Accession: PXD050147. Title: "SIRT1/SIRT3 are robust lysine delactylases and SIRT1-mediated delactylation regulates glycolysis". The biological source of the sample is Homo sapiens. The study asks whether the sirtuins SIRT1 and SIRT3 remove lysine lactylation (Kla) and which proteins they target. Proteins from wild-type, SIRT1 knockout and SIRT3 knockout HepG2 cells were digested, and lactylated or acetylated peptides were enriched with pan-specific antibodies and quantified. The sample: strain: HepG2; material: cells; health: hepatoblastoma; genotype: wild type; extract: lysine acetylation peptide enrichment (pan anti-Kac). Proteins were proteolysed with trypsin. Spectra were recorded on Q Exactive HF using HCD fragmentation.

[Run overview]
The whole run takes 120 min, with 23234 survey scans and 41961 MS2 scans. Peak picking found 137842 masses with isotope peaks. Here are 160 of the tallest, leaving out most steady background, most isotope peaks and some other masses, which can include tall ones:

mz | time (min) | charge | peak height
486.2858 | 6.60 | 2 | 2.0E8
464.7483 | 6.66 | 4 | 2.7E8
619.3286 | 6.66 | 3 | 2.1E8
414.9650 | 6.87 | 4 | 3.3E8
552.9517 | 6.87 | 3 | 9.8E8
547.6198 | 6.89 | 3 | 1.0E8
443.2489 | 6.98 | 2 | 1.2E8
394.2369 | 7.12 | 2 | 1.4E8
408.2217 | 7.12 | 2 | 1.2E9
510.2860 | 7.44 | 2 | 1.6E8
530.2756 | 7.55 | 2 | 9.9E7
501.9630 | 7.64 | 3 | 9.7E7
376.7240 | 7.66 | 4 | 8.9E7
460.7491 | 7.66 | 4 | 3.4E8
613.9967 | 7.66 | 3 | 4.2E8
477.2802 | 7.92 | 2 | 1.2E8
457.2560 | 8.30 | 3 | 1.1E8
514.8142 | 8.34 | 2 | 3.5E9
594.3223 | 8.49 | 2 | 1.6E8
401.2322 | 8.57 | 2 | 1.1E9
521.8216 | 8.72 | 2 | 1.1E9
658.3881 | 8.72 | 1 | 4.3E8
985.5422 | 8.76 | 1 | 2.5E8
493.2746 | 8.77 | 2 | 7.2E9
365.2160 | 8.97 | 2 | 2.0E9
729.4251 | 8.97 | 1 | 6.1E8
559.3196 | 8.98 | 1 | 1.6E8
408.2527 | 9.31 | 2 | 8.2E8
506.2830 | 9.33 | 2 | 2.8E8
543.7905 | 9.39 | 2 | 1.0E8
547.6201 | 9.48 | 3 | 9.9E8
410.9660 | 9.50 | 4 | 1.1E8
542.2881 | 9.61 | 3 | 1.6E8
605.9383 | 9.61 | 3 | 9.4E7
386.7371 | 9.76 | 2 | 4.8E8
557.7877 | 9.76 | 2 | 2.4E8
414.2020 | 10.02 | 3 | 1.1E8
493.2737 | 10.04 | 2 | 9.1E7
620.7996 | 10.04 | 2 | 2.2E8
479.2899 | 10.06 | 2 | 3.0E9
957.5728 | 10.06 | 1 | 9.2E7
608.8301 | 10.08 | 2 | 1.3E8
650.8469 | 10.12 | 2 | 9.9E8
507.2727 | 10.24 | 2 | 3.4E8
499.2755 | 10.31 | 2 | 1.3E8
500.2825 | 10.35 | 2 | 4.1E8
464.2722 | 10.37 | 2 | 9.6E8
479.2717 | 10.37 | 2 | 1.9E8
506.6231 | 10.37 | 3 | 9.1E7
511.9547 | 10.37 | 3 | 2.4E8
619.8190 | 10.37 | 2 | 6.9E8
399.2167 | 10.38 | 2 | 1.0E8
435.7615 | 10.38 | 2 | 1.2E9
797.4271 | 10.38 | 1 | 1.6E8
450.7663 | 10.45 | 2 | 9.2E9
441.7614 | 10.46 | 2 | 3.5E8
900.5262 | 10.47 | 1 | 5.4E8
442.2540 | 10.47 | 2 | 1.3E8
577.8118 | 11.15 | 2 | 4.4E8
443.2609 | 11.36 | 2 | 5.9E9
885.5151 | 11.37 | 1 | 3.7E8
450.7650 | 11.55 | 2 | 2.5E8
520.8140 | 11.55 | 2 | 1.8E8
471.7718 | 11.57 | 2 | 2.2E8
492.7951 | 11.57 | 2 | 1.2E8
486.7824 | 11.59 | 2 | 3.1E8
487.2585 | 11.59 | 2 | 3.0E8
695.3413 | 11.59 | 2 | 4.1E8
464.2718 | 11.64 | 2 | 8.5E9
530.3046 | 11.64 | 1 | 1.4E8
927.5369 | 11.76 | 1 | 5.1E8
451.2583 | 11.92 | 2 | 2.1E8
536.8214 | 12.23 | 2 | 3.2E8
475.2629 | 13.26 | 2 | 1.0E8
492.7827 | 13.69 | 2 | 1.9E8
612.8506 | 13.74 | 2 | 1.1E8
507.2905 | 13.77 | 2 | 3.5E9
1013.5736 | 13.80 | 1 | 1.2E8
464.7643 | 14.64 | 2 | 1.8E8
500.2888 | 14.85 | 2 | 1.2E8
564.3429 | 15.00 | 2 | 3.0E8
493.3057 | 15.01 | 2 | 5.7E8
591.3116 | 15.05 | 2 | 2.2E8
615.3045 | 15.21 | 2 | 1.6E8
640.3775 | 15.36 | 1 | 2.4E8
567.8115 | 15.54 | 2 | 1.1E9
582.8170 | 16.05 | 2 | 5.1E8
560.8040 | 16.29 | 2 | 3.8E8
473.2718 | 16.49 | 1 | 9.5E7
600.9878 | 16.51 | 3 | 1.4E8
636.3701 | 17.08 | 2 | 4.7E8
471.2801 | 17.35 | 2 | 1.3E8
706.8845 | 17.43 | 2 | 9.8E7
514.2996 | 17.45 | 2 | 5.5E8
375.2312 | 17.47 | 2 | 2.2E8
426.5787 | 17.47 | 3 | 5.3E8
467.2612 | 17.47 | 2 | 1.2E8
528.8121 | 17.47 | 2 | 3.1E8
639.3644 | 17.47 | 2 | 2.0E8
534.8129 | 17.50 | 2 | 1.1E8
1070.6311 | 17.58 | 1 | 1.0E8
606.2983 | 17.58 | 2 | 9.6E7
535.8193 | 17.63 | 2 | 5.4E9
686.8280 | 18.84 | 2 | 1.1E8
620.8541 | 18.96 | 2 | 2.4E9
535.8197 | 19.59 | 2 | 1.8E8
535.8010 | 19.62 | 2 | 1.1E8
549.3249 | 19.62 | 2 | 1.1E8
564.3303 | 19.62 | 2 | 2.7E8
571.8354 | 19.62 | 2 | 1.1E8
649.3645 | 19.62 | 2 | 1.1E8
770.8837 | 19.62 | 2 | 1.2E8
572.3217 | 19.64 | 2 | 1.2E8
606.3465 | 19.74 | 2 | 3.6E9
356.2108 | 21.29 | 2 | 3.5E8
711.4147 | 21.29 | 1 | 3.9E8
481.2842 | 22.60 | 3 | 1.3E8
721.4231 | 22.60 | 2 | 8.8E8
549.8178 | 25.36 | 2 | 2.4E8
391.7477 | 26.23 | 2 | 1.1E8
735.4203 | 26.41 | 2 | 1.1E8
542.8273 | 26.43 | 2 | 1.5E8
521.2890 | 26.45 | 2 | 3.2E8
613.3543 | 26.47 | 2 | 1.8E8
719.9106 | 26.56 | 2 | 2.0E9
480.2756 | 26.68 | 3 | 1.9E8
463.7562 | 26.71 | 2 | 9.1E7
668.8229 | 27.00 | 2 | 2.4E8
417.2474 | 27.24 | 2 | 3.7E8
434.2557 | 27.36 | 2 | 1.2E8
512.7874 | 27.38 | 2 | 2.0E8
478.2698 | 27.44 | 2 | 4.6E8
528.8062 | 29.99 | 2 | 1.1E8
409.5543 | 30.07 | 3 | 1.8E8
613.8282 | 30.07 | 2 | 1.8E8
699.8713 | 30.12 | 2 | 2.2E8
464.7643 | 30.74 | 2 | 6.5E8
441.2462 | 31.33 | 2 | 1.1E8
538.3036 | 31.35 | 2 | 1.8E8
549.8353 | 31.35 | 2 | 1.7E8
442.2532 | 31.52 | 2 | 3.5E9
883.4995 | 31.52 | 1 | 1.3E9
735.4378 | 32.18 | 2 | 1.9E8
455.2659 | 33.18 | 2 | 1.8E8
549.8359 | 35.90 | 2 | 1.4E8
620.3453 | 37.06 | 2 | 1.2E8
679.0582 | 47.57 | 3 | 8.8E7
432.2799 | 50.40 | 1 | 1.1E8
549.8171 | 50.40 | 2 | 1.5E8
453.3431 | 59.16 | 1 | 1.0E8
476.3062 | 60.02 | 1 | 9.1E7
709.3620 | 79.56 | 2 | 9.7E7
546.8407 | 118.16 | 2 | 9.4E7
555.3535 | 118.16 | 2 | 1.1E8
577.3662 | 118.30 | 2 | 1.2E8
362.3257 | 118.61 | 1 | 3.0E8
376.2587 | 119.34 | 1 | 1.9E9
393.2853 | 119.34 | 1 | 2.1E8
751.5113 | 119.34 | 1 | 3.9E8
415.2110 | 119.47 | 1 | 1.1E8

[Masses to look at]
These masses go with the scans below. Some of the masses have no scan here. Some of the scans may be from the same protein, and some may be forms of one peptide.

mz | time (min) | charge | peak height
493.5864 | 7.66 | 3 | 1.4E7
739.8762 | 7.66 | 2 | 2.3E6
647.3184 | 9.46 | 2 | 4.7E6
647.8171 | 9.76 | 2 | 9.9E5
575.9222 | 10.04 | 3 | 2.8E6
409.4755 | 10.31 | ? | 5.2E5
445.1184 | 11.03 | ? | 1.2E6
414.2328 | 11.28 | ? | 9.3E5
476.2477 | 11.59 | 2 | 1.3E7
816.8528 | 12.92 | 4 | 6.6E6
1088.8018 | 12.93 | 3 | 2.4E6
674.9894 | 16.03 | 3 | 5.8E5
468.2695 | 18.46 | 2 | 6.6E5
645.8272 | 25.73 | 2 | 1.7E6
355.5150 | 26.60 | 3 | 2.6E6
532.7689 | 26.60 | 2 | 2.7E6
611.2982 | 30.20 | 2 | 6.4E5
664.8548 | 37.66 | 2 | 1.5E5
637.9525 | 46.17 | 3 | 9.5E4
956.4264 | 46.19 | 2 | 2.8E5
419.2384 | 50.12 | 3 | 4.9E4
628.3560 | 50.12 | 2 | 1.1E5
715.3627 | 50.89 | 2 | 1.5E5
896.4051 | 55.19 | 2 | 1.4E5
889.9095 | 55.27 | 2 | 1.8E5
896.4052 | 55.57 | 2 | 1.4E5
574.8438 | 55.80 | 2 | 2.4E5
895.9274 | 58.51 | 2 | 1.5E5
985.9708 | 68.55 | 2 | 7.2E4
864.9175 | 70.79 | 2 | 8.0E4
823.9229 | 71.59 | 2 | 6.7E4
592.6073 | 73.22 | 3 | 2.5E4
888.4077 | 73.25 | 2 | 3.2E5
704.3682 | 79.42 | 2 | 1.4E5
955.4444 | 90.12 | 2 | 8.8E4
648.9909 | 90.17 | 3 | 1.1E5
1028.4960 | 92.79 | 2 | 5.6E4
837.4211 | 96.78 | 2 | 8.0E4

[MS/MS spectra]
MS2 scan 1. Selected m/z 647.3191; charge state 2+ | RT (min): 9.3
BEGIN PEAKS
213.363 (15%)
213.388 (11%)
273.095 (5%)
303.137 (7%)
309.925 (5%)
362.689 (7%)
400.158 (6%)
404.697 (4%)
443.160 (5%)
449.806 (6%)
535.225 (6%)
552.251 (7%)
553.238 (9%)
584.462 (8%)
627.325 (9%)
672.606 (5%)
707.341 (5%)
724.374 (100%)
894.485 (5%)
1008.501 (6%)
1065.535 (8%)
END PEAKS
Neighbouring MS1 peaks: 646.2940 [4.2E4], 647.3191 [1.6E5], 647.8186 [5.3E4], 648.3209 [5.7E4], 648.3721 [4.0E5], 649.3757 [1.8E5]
Peak annotations: 627.325: y6, 724.374: y7 +P, 362.689: y7 2+, 894.485: y8 +K(ac), 1065.535: y11 +GGG, 400.158: b6, 707.341: y7-NH3, 552.251: b7-H2O, 553.238: b7-NH3
Peptide: GGNGGGK(ac)PPSGPNR [0.90]

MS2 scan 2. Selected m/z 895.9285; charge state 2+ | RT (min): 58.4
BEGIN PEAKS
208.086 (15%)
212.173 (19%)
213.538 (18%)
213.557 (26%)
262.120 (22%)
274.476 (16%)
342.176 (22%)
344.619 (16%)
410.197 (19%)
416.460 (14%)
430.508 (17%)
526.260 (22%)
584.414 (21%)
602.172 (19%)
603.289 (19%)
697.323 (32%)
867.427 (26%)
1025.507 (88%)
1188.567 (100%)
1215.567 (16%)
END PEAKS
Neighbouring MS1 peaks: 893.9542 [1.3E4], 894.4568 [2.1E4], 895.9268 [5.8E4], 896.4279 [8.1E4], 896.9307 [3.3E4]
Peak annotations: 526.260: y4, 697.323: y6 +GN, 867.427: y7 +K(ac), 1025.507: y9 +GT, 1188.567: y10 +Y, 262.120: b2 +NF, 603.289: b5 +NNL, 342.176: internal NNL
Peptide: NFNNLYGTK(ac)GNYTSR [0.90]

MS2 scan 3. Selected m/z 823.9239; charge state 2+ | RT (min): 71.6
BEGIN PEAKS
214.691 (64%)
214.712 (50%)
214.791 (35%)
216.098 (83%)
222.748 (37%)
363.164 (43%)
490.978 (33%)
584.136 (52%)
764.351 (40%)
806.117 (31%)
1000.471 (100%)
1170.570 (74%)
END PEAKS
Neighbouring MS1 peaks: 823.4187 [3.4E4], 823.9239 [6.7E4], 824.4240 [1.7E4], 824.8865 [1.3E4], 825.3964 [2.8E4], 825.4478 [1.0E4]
Peak annotations: 764.351: y6, 1000.471: y8 +HV, 1170.570: y9 +K(ac), 216.098: b2 +SQ, 363.164: b3 +F
Peptide: SQFLK(ac)HVEEFSPR picked at isotope +1 [0.90]

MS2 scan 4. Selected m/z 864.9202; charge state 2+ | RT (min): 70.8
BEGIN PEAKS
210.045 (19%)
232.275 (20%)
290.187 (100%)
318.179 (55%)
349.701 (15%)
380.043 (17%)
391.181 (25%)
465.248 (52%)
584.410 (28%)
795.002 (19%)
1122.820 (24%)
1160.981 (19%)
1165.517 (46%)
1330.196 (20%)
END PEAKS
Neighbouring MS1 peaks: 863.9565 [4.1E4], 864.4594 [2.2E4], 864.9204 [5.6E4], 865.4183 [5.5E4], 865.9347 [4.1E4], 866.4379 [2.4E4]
Peak annotations: 391.181: y3 +DEK, 1165.517: y10, 318.179: b2 +K(ac)F, 465.248: b3 +F, 290.187: a2
Peptide: K(ac)FFVSC(cam)NVQSVDEK [0.80]

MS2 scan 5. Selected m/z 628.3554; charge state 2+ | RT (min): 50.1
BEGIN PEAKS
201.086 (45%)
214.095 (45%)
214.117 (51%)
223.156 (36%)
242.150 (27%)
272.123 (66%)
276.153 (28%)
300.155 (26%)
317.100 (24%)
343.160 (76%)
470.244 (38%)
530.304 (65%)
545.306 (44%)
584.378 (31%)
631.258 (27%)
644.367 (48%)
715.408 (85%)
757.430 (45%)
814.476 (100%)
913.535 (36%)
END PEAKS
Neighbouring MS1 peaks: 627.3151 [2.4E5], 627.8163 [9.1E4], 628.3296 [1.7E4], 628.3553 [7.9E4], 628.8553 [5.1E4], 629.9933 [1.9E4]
Peak annotations: 545.306: y4, 644.367: y5 +V, 715.408: y6 +A, 814.476: y7 +V, 201.086: b2 +AE, 272.123: b3 +A, 343.160: b4 +A, 242.150: internal AAV, 300.155: internal EK(ac)
Peptide: AEAAVVAVAEK(ac)R [0.99]

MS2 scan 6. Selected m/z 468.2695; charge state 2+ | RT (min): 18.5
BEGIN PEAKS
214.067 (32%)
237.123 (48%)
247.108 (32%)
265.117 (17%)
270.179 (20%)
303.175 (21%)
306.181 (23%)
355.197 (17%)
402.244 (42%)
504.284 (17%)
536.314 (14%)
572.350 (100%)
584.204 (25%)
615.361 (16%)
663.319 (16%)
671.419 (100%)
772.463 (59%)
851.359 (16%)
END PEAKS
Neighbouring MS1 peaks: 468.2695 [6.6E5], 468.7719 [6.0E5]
Peak annotations: 303.175: y2 +QR, 402.244: y3 +V, 572.350: y4 +K(ac), 671.419: y5 +V, 772.463: y6 +T, 265.117: b2 +YT, 247.108: b2-H2O, 237.123: a2, 270.179: internal VK(ac)
Peptide: YTVK(ac)VQR [0.99]

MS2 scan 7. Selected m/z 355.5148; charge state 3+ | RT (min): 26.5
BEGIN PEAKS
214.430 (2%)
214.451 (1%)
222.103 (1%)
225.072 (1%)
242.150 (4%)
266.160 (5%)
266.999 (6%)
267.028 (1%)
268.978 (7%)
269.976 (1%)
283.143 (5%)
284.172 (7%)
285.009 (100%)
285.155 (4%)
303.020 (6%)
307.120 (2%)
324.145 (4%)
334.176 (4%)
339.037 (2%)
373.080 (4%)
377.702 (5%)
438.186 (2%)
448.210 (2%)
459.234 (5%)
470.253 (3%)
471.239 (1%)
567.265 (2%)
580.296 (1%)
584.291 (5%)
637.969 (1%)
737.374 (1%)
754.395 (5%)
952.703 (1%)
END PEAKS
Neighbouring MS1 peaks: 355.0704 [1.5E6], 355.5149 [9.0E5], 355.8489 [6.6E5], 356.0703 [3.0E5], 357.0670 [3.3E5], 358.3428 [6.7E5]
Peak annotations: 284.172: y2 +HK, 470.253: y3 +W, 584.291: y4 +N, 754.395: y5 +K(ac), 377.702: y5 2+, 459.234: y6 2+ +Y, 266.160: y2-H2O, 567.265: y4-NH3, 737.374: y5-NH3, 283.143: a2
Peptide: FYK(ac)NWHK [0.99]

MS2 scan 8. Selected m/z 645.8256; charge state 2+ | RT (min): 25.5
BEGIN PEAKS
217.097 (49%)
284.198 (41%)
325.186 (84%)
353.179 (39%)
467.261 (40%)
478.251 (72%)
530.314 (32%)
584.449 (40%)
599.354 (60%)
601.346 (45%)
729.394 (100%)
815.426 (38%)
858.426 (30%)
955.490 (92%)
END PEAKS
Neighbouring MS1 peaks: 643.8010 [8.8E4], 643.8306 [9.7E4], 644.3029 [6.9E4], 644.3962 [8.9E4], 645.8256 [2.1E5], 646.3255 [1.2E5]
Peak annotations: 530.314: y4, 601.346: y5 +A, 729.394: y6 +Q, 858.426: y7 +E, 955.490: y8 +P, 478.251: y8 2+, 217.097: b2-H2O
Peptide: FSTPEQAAK(ac)NR [0.99]

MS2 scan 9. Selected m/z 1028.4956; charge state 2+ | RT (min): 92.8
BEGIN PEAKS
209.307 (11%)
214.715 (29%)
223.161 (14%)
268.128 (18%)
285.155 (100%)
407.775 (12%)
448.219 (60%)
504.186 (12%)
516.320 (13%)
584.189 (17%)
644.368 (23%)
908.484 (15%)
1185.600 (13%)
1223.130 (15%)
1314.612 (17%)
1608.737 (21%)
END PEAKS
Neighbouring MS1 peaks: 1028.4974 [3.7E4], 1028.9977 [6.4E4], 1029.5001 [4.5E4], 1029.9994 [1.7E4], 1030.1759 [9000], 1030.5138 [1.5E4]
Peak annotations: 516.320: y4, 644.368: y6 +GA, 908.484: y8 +TY, 1314.612: y12, 1608.737: y14 +FF, 285.155: b2 +NK(ac), 448.219: b3 +Y, 268.128: b2-NH3
Peptide: NK(ac)YFFGEGYTYGAQLQK [0.85]

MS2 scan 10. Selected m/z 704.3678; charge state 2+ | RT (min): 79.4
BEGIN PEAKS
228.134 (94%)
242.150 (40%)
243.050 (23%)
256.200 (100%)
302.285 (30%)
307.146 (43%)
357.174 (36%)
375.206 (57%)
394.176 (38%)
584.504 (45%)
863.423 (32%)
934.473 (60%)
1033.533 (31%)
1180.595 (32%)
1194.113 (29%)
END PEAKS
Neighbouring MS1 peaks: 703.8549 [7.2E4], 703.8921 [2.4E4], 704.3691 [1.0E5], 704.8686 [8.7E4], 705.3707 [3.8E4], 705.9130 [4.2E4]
Peak annotations: 307.146: y2 +C(cam)K, 394.176: y3 +S, 863.423: y7, 934.473: y8 +A, 1033.533: y9 +V, 1180.595: y10 +F, 228.134: b2 +GK(ac), 375.206: b3 +F, 357.174: internal LEN
Peptide: GK(ac)FVALENISC(cam)K [0.95]

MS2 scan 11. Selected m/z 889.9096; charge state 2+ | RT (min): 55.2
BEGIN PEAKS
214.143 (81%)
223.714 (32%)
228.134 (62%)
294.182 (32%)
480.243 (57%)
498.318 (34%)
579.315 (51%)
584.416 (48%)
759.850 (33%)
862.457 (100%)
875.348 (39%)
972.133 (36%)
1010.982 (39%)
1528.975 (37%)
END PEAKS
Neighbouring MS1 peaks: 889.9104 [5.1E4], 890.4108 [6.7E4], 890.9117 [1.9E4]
Peak annotations: 294.182: y2 +FK, 480.243: y4 +GE, 579.315: y5 +V, 862.457: y8 +PSV, 228.134: b2 +GK(ac)
Peptide: GK(ac)SDENEDPSVVGEFK [0.90]

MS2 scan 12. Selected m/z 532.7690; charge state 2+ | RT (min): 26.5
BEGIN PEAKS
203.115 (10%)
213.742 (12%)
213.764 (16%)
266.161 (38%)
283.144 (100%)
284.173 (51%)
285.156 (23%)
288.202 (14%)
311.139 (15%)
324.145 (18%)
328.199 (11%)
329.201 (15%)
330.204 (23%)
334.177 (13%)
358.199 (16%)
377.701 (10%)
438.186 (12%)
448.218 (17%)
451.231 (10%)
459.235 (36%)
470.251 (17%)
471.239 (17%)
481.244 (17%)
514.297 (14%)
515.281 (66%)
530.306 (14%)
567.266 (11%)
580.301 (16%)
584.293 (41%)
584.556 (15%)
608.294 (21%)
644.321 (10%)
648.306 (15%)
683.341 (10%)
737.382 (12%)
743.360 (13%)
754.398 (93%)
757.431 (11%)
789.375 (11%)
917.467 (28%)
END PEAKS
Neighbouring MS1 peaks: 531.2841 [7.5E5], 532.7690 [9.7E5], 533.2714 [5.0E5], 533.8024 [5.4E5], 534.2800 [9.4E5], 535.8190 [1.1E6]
The same neutral mass as scan 7, in a different charge state and at about the same time. Shared peaks include that scan's y2, y3, y4, y5, y5 2+ and y6 2+.
Peak annotations: 284.173: y2 +HK, 470.251: y3 +W, 584.293: y4 +N, 754.398: y5 +K(ac), 377.701: y5 2+, 917.467: y6 +Y, 459.235: y6 2+, 311.139: b2 +FY, 481.244: b3 +K(ac), 266.161: y2-H2O, 567.266: y4-NH3, 283.144: a2, 285.156: internal K(ac)N, 324.145: internal WH, 334.177: internal YK(ac), 438.186: internal NWH, 448.218: internal YK(ac)N, 608.294: internal K(ac)NWH
Peptide: FYK(ac)NWHK [0.99]

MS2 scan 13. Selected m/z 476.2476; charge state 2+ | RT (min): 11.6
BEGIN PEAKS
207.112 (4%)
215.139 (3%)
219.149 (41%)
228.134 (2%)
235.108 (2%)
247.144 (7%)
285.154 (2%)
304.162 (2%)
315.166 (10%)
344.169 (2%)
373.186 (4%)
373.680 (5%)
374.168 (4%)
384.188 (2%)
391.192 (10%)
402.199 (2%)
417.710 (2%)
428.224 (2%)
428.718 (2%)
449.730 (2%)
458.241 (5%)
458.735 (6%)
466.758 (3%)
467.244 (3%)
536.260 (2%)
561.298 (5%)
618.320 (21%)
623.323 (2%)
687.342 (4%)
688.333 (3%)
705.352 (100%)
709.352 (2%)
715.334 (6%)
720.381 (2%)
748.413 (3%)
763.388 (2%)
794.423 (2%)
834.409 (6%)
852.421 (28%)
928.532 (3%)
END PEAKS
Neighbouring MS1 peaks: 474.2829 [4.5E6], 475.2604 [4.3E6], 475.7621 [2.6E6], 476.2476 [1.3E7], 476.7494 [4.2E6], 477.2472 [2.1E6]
Peak annotations: 304.162: y2 +ER, 618.320: y5 +GK(ac)S, 705.352: y6 +S, 852.421: y7 +F, 247.144: b2 +VF, 561.298: b5 +SGK(ac), 374.168: y3-NH3, 687.342: y6-H2O, 688.333: y6-NH3, 834.409: y7-H2O, 417.710: y7-H2O 2+, 373.186: b4-H2O, 219.149: a2, 467.244: precursor-H2O 2+, 207.112: internal FS-CO, 228.134: internal GK(ac), 235.108: internal FS, 315.166: internal SGK(ac), 402.199: internal SGK(ac)S
Peptide: VFSGK(ac)SER [0.99]

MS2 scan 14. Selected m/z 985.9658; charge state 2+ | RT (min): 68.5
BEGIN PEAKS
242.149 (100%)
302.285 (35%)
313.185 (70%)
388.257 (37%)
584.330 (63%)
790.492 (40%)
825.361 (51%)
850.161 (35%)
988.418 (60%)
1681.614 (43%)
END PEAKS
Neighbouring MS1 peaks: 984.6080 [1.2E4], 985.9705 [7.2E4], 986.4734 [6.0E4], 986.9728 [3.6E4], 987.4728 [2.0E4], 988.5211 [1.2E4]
Peak annotations: 825.361: y7, 988.418: y8 +Y, 242.149: b2 +AK(ac), 313.185: b3 +A
Peptide: AK(ac)ASLNGADIYSGC(cam)C(cam)TLK [0.55]

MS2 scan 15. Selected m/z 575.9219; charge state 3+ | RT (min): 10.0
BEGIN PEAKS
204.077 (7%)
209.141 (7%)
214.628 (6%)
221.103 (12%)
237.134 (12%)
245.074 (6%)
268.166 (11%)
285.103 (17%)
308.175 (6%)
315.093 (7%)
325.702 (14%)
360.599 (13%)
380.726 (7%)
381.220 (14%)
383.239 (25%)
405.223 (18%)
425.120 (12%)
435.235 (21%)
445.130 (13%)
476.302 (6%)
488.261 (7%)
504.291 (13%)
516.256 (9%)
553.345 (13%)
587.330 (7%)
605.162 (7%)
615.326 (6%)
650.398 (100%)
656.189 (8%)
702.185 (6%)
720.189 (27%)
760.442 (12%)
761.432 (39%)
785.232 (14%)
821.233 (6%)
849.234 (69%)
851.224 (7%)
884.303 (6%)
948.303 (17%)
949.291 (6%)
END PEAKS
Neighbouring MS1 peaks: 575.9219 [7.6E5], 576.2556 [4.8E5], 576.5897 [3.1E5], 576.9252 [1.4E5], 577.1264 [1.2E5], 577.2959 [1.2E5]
Peak annotations: 383.239: y3 +HVK, 553.345: y4 +K(ac), 650.398: y5 +P, 325.702: y5 2+, 285.103: b2 +M(ox)H, 445.130: b3 +C(cam), 605.162: b4 +C(cam), 720.189: b5 +D, 360.599: b5 2+, 849.234: b6 +E, 425.120: b6 2+, 948.303: b7 +V, 761.432: y6-NH3, 381.220: y6-NH3 2+, 221.103: b2-CH4SO, 656.189: b5-CH4SO, 702.185: b5-H2O, 785.232: b6-CH4SO, 884.303: b7-CH4SO, 821.233: a6, 209.141: internal HV-CO, 237.134: internal HV, 245.074: internal DE, 268.166: internal PK(ac), 405.223: internal PK(ac)H, 504.291: internal PK(ac)HV
Peptide: M(ox)HC(cam)C(cam)DEVQPK(ac)HVK [0.99]

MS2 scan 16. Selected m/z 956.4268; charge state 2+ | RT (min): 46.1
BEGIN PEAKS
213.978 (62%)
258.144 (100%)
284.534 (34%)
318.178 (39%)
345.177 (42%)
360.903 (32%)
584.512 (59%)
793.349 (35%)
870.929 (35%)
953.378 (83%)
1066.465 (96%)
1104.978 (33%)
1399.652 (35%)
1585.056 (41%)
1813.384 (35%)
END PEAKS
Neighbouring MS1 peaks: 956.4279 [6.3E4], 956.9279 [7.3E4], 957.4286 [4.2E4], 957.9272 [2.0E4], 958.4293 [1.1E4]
Peak annotations: 318.178: y3 +GNK, 793.349: y7, 953.378: y8 +C(cam), 1066.465: y9 +L, 258.144: b2 +SK(ac), 345.177: b3 +S
Peptide: SK(ac)SGSEEVLC(cam)DSC(cam)IGNK [0.90]

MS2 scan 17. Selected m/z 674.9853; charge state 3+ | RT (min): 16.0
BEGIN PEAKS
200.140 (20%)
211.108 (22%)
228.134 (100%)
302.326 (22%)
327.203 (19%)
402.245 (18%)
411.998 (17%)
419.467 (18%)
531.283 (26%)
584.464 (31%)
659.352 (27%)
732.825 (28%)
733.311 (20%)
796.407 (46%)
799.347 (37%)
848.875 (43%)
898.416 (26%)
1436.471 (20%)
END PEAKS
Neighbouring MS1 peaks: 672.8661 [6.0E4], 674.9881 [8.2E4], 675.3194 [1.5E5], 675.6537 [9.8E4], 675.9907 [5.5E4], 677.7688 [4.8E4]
Peak annotations: 402.245: y3 +GK(ac)R, 531.283: y4 +E, 659.352: y5 +Q, 796.407: y6 +H, 799.347: y13 2+, 848.875: y14 2+ +V, 898.416: y15 2+ +V, 228.134: b2 +VQ, 327.203: b3 +V, 732.825: y12-H2O 2+, 733.311: y12-NH3 2+, 211.108: b2-NH3, 200.140: a2
Peptide: VQVVDEEGDQQHQEGK(ac)R [0.90]

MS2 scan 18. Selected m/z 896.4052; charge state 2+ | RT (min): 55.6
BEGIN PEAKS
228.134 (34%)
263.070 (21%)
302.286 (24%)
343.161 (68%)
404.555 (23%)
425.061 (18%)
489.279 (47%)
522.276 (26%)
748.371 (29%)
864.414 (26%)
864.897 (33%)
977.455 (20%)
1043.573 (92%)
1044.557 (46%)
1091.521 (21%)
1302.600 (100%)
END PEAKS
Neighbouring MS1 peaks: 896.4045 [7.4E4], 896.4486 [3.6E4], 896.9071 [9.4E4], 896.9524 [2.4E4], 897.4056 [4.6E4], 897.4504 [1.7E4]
Peak annotations: 489.279: y4, 748.371: y6 +C(cam)V, 977.455: y8 +ND, 1302.600: y11 +PDL, 228.134: b2 +GK(ac), 343.161: b3 +D, 263.070: internal DM(ox)
Peptide: GK(ac)DM(ox)PDLNDC(cam)VSINR [0.90]

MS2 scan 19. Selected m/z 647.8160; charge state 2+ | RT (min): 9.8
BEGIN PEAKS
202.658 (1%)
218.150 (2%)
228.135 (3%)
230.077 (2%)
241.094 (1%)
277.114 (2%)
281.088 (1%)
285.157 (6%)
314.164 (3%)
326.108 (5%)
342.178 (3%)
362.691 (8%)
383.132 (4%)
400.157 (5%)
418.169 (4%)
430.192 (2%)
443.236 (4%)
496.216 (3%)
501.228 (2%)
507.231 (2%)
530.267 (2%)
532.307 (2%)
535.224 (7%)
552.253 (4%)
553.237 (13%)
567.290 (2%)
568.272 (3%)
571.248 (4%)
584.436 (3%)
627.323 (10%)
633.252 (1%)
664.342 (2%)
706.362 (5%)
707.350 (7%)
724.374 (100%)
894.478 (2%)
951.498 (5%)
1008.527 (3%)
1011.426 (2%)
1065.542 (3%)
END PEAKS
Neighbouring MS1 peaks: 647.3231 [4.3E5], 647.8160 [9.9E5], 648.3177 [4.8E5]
Compared with scan 1, the neutral mass is about 0.99 Da heavier. Recurring here: scan 1's y6, y7, y7 2+, y8 and y11.
Peak annotations: 443.236: y4, 530.267: y5 +S, 627.323: y6 +P, 724.374: y7 +P, 362.691: y7 2+, 894.478: y8 +K(ac), 951.498: y9 +G, 1008.527: y10 +G, 1065.542: y11 +G, 230.077: b3 +GGN(deam), 571.248: b7, 706.362: y7-H2O, 707.350: y7-NH3, 326.108: b5-H2O, 383.132: b6-H2O, 553.237: b7-H2O, 228.135: internal GK(ac), 285.157: internal GGK(ac), 342.178: internal GGGK(ac)
Peptide: GGN(deam)GGGK(ac)PPSGPNR [0.80] or GGNGGGK(ac)PPSGPNR picked at isotope +1 [0.05]

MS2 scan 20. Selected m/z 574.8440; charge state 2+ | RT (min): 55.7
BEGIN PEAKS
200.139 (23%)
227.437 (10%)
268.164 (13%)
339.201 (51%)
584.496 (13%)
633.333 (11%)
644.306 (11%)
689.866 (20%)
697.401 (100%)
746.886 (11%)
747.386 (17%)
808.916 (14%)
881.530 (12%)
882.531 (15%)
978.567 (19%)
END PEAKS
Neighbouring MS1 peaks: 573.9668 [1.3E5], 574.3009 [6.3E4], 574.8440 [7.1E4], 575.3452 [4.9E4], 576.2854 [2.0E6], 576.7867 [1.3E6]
Peak annotations: 697.401: y7, 881.530: y9 +AL, 978.567: y10 +P, 268.164: b2 +K(ac)P, 339.201: b3 +A
Peptide: K(ac)PALPVSPAAR [0.90]

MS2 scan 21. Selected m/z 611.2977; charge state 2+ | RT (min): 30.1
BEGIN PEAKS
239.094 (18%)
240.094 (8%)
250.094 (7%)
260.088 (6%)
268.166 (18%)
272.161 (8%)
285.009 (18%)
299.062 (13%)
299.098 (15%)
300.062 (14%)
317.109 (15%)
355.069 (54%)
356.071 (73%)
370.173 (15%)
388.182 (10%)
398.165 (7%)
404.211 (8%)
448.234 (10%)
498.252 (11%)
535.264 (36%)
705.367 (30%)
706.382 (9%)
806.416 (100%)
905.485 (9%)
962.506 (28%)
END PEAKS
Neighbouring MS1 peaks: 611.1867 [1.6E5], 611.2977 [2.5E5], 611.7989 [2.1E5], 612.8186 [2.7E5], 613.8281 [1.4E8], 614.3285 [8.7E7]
Peak annotations: 448.234: y3 +SWR, 535.264: y4 +S, 705.367: y5 +K(ac), 806.416: y6 +T, 905.485: y7 +V, 962.506: y8 +G, 260.088: b3 +DGS, 317.109: b4 +G, 299.098: b4-H2O, 398.165: b5-H2O, 272.161: internal TK(ac)
Peptide: DGSGVTK(ac)SSWR [0.99]

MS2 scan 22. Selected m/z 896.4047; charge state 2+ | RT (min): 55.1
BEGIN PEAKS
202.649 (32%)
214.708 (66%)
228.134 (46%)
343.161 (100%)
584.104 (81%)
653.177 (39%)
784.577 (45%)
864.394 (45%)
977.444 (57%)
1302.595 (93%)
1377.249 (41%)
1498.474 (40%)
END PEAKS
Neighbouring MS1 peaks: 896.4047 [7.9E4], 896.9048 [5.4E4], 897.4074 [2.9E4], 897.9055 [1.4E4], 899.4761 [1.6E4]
Same precursor as scan 18. Recurring here: that scan's b2, b3, y8 and y11.
Peak annotations: 977.444: y8, 1302.595: y11 +PDL, 228.134: b2 +GK(ac), 343.161: b3 +D
Peptide: GK(ac)DM(ox)PDLNDC(cam)VSINR [0.90]

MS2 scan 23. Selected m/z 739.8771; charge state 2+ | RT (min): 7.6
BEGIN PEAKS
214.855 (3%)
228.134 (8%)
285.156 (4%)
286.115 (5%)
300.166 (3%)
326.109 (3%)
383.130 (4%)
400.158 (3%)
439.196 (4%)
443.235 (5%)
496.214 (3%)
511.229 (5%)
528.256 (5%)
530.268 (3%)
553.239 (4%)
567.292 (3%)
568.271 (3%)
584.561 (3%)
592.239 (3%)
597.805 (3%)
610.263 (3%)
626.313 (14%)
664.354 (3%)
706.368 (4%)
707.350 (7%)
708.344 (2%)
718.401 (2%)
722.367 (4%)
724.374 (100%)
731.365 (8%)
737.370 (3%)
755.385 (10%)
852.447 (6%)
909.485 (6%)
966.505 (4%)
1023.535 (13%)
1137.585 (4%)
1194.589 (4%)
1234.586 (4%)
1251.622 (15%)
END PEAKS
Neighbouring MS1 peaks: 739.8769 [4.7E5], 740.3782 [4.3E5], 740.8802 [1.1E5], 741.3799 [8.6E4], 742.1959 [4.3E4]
Peak annotations: 443.235: y4, 530.268: y5 +S, 724.374: y7 +PP, 909.485: y9 +GK, 966.505: y10 +G, 1023.535: y11 +G, 1137.585: y12 +N, 1194.589: y13 +G, 597.805: y13 2+, 1251.622: y14 +G, 626.313: y14 2+, 228.134: b2 +GK(ac), 285.156: b3 +G, 755.385: b9, 852.447: b10 +P, 706.368: y7-H2O, 707.350: y7-NH3, 1234.586: y14-NH3, 439.196: b5-NH3, 496.214: b6-NH3, 553.239: b7-NH3, 610.263: b8-NH3, 737.370: b9-H2O, 731.365: precursor-NH3 2+, 286.115: internal GGNG, 300.166: internal GGGK
Peptide: GK(ac)GGNGGGKPPSGPNR [0.95]

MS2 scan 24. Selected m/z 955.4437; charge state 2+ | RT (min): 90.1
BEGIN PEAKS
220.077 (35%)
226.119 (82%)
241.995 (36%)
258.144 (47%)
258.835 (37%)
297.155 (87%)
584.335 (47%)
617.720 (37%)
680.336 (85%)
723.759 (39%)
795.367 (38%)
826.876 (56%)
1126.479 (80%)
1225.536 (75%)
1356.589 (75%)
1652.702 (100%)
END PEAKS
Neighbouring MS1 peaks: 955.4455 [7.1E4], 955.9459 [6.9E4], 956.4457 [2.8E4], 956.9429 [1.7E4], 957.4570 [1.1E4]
Peak annotations: 680.336: y6, 795.367: y7 +D, 1126.479: y10 +EMA, 1225.536: y11 +V, 1356.589: y12 +M, 826.876: y16 2+, 258.144: b2 +SK(ac), 226.119: internal PGA, 297.155: internal PGAA
Peptide: SK(ac)PGAAMVEMADGYAVDR [0.90]

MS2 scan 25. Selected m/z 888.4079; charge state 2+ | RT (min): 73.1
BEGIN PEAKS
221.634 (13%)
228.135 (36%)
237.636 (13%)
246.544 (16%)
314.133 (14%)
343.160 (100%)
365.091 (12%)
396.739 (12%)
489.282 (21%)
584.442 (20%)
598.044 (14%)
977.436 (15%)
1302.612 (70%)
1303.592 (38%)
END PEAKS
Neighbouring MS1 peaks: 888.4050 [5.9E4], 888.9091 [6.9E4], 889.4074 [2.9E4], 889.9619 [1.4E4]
Compared with scan 22, this peptide measures about 15.99 Da lighter. Recurring here: scan 22's b2, b3, y8 and y11.
Peak annotations: 489.282: y4, 977.436: y8, 1302.612: y11 +PDL, 228.135: b2 +GK(ac), 343.160: b3 +D
Peptide: GK(ac)DMPDLNDC(cam)VSINR [0.90]

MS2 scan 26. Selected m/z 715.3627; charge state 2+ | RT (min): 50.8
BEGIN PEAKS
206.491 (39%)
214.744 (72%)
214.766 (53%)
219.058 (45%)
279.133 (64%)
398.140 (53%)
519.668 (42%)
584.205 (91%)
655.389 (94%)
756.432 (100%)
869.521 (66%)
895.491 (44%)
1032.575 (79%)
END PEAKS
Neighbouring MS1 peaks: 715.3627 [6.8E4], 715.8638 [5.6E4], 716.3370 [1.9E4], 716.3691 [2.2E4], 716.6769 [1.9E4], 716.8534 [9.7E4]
Peak annotations: 655.389: y6, 756.432: y7 +T, 869.521: y8 +L, 1032.575: y9 +Y, 398.140: b3 +YSM(ox)
Peptide: YSM(ox)YLTPK(ac)GGVR [0.90]

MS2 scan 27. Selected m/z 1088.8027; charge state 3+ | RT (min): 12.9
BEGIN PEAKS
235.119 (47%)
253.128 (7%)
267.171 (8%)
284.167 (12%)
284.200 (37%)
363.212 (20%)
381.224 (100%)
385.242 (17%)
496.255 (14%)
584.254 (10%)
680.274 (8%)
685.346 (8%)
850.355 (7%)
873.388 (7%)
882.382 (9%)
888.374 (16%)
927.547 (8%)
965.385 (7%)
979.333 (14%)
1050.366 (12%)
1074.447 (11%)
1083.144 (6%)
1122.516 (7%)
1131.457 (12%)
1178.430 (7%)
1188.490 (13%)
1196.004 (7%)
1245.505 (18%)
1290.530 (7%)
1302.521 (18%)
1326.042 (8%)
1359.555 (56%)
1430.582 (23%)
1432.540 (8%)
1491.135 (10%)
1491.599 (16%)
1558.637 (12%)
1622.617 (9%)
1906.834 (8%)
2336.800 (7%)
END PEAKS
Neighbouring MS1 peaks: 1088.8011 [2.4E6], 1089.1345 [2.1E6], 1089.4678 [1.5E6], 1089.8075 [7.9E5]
Peak annotations: 284.167: y2 +HK, 381.224: y3 +P, 496.255: y4 +D, 888.374: y7 +NYD, 1074.447: y9 +GE, 1131.457: y10 +G, 1188.490: y11 +G, 1245.505: y12 +G, 1302.521: y13 +G, 1359.555: y14 +G, 680.274: y14 2+, 1430.582: y15 +A, 1558.637: y17 +GA, 1290.530: y31 2+, 1326.042: y32 2+ +A, 284.200: b2 +LK(ac), 385.242: b3 +T, 685.346: b6 +DNA, 1122.516: b10, 882.382: b21 2+, 1491.135: b35 2+, 363.212: y3-H2O, 1196.004: y29-NH3 2+, 267.171: b2-NH3, 873.388: b21-H2O 2+, 1083.144: precursor-NH3 3+, 235.119: internal PH
Peptide: LK(ac)TDNAGDQHGGGGGGGGGAGAAGGGGGGENYDDPHK [0.99]

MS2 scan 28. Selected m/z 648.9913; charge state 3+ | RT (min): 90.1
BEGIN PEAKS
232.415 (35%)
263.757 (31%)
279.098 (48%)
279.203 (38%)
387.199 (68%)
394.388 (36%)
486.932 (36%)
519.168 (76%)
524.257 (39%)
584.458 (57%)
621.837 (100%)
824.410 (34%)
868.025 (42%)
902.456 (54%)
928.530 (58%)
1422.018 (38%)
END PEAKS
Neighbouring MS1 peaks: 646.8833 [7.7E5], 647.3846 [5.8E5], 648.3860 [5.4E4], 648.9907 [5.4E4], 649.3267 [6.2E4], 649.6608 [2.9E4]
Peak annotations: 387.199: y3 +PDR, 524.257: y4 +H, 902.456: y7 +IQH, 621.837: y10 2+ +AK(ac)V, 519.168: b4, 279.098: internal YD
Peptide: (pyro)-QEYDALAK(ac)VIQHHPDR [0.90]

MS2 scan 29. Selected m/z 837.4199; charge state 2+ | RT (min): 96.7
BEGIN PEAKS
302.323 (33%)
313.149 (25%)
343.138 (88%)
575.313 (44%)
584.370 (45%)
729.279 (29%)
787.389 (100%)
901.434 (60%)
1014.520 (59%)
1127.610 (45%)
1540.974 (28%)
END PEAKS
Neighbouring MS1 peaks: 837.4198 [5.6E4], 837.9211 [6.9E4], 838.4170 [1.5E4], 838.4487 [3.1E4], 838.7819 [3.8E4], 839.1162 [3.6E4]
Peak annotations: 575.313: y6, 787.389: y8 +PD, 901.434: y9 +N, 1014.520: y10 +I, 1127.610: y11 +I, 343.138: b3-H2O
Peptide: SSWWIINPDGGK(ac)SGK [0.80] or SSWWIINPDGGKSGK(ac) [0.10]

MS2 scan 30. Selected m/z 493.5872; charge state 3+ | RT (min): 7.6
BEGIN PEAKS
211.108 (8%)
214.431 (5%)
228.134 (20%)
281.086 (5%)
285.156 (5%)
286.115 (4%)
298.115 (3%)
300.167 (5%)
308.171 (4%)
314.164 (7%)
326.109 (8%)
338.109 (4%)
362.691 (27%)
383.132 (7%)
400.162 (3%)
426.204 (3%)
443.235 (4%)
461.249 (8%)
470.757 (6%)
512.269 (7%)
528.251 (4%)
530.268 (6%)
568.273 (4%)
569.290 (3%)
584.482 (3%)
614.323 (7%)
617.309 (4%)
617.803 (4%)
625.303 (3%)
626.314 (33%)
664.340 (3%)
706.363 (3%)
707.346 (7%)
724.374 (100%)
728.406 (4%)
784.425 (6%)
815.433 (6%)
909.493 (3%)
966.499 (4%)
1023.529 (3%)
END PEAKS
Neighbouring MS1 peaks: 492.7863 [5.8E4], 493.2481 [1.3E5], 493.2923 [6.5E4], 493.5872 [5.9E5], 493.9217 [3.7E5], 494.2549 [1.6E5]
Same neutral mass as scan 23, in a different charge state and at about the same time. The peaks in common include that scan's b3, y4, y5, y7, y9, y10, y11 and y14 2+.
Peak annotations: 443.235: y4, 530.268: y5 +S, 314.164: y6 2+ +P, 724.374: y7 +P, 362.691: y7 2+, 909.493: y9 +GK, 966.499: y10 +G, 1023.529: y11 +G, 512.269: y11 2+, 569.290: y12 2+ +N, 626.314: y14 2+ +GG, 228.134: b2 +GK(ac), 285.156: b3 +G, 426.204: y4-NH3, 706.363: y7-H2O, 707.346: y7-NH3, 617.309: y14-H2O 2+, 617.803: y14-NH3 2+, 211.108: b2-NH3, 286.115: internal GGNG, 300.167: internal GGGK
Peptide: GK(ac)GGNGGGKPPSGPNR [0.98]

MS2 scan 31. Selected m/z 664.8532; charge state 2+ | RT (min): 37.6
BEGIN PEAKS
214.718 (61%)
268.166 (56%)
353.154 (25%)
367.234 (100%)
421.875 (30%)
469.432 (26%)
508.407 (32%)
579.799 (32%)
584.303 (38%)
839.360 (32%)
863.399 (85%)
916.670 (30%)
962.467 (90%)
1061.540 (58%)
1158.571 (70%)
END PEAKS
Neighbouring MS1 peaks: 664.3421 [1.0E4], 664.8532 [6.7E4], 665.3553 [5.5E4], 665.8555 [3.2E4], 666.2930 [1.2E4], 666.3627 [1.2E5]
Peak annotations: 863.399: y7, 962.467: y8 +V, 1061.540: y9 +V, 579.799: y10 2+ +P, 268.166: b2 +K(ac)P, 367.234: b3 +V
Peptide: K(ac)PVVGQC(cam)TIER [0.90]

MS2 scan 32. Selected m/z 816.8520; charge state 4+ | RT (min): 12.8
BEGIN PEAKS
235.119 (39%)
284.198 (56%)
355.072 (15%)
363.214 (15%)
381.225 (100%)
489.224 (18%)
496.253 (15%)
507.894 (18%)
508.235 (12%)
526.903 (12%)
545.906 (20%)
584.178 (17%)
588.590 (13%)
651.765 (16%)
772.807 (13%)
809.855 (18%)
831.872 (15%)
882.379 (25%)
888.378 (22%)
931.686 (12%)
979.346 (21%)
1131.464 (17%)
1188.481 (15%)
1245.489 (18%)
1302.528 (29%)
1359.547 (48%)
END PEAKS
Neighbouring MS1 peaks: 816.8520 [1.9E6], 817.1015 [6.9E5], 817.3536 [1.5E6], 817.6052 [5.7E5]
Same neutral mass as scan 27, at another charge and at about the same time. Recurring here: scan 27's y3, y4, y7, y10, y11, y12, y13 and y14.
Peak annotations: 381.225: y3 +PHK, 496.253: y4 +D, 888.378: y7 +NYD, 1131.464: y10 +GGE, 1188.481: y11 +G, 1245.489: y12 +G, 1302.528: y13 +G, 651.765: y13 2+, 1359.547: y14 +G, 284.198: b2 +LK(ac), 507.894: b17 3+, 526.903: b18 3+ +G, 545.906: b19 3+ +G, 882.379: b21 2+ +AG, 588.590: b21 3+, 363.214: y3-H2O, 809.855: b19-NH3 2+, 235.119: internal PH
Peptide: LK(ac)TDNAGDQHGGGGGGGGGAGAAGGGGGGENYDDPHK [0.85]

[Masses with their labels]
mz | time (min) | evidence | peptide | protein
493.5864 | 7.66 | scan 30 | GK(ac)GGNGGGKPPSGPNR | STAG2
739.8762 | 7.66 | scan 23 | GK(ac)GGNGGGKPPSGPNR | STAG2
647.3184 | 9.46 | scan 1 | GGNGGGK(ac)PPSGPNR | STAG2
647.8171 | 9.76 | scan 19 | GGN(deam)GGGK(ac)PPSGPNR (uncertain) | STAG2
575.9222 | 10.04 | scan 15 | M(ox)HC(cam)C(cam)DEVQPK(ac)HVK | MCM6
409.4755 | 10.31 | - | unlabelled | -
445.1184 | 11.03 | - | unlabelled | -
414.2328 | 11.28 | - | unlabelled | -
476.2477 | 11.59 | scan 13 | VFSGK(ac)SER | HNRNPL
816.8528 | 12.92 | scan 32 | LK(ac)TDNAGDQHGGGGGGGGGAGAAGGGGGGENYDDPHK | HNRNPL
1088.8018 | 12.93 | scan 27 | LK(ac)TDNAGDQHGGGGGGGGGAGAAGGGGGGENYDDPHK | HNRNPL
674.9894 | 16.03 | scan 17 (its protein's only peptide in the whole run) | VQVVDEEGDQQHQEGK(ac)R | SP3 (rests on one peptide)
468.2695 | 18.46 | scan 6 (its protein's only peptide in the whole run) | YTVK(ac)VQR | ATM (rests on one peptide)
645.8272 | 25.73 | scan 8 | FSTPEQAAK(ac)NR | HNRNPL
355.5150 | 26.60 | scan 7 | FYK(ac)NWHK | RPL3
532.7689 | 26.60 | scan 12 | FYK(ac)NWHK | RPL3
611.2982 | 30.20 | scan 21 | DGSGVTK(ac)SSWR | MCM6
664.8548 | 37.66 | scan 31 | K(ac)PVVGQC(cam)TIER | MYOF
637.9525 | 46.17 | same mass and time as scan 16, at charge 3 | SK(ac)SGSEEVLC(cam)DSC(cam)IGNK | TRIM29
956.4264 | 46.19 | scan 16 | SK(ac)SGSEEVLC(cam)DSC(cam)IGNK | TRIM29
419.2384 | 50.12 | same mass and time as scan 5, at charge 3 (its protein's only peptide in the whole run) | AEAAVVAVAEK(ac)R | SELENOH (rests on one peptide)
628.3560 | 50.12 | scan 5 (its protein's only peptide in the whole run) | AEAAVVAVAEK(ac)R | SELENOH (rests on one peptide)
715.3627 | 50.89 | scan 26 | YSM(ox)YLTPK(ac)GGVR | TRIM29
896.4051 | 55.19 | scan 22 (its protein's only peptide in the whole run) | GK(ac)DM(ox)PDLNDC(cam)VSINR | EPC2 (rests on one peptide)
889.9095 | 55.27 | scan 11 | GK(ac)SDENEDPSVVGEFK | MYOF
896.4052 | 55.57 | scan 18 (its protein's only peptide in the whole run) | GK(ac)DM(ox)PDLNDC(cam)VSINR | EPC2 (rests on one peptide)
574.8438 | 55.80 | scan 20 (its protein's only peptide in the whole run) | K(ac)PALPVSPAAR | SLC4A1AP (rests on one peptide)
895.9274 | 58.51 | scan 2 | NFNNLYGTK(ac)GNYTSR | TRIM29
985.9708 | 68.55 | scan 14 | AK(ac)ASLNGADIYSGC(cam)C(cam)TLK (uncertain) | HNRNPL, if the peptide is right
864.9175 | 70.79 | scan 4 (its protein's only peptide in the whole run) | K(ac)FFVSC(cam)NVQSVDEK (uncertain) | THEM4, if the peptide is right (rests on one peptide)
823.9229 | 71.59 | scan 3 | SQFLK(ac)HVEEFSPR picked at isotope +1 | MCM6
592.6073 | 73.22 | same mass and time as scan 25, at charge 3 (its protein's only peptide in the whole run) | GK(ac)DMPDLNDC(cam)VSINR | EPC2 (rests on one peptide)
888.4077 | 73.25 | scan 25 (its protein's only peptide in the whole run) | GK(ac)DMPDLNDC(cam)VSINR | EPC2 (rests on one peptide)
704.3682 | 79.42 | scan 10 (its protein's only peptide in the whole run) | GK(ac)FVALENISC(cam)K | NPLOC4 (rests on one peptide)
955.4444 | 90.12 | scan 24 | SK(ac)PGAAMVEMADGYAVDR | HNRNPL
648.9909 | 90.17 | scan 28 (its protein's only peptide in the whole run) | (pyro)-QEYDALAK(ac)VIQHHPDR | THOC7 (rests on one peptide)
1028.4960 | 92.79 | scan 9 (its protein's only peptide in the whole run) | NK(ac)YFFGEGYTYGAQLQK | ALKBH5 (rests on one peptide)
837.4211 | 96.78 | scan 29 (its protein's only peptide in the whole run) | SSWWIINPDGGK(ac)SGK (site uncertain) | FOXO3 (rests on one peptide)

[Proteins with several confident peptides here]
- Scans 1, 19, 23 and 30: 2 peptides of Cohesin subunit SA-2 (STAG2, Q8N3U4). These scans cover residues 54-69 of its 1231 residues.
- Scans 2, 16 and 26: 3 peptides of Tripartite motif-containing protein 29 (TRIM29, Q14134). These scans cover residues 164-180, 471-482 and 501-515 of its 588 residues.
- Scans 3, 15 and 21: 3 peptides of DNA replication licensing factor MCM6 (MCM6, Q14566). These scans cover residues 403-415, 605-615 and 634-646 of its 821 residues.
- Scans 8, 13, 24, 27 and 32: 4 peptides of Heterogeneous nuclear ribonucleoprotein L (HNRNPL, P14866). These scans cover residues 61-97, 417-434, 485-495 and 534-541 of its 589 residues. Scan 14 may belong here too.
- Scans 11 and 31: 2 peptides of Myoferlin (MYOF, Q9NZM1). These scans cover residues 1386-1396 and 1506-1521 of its 2061 residues.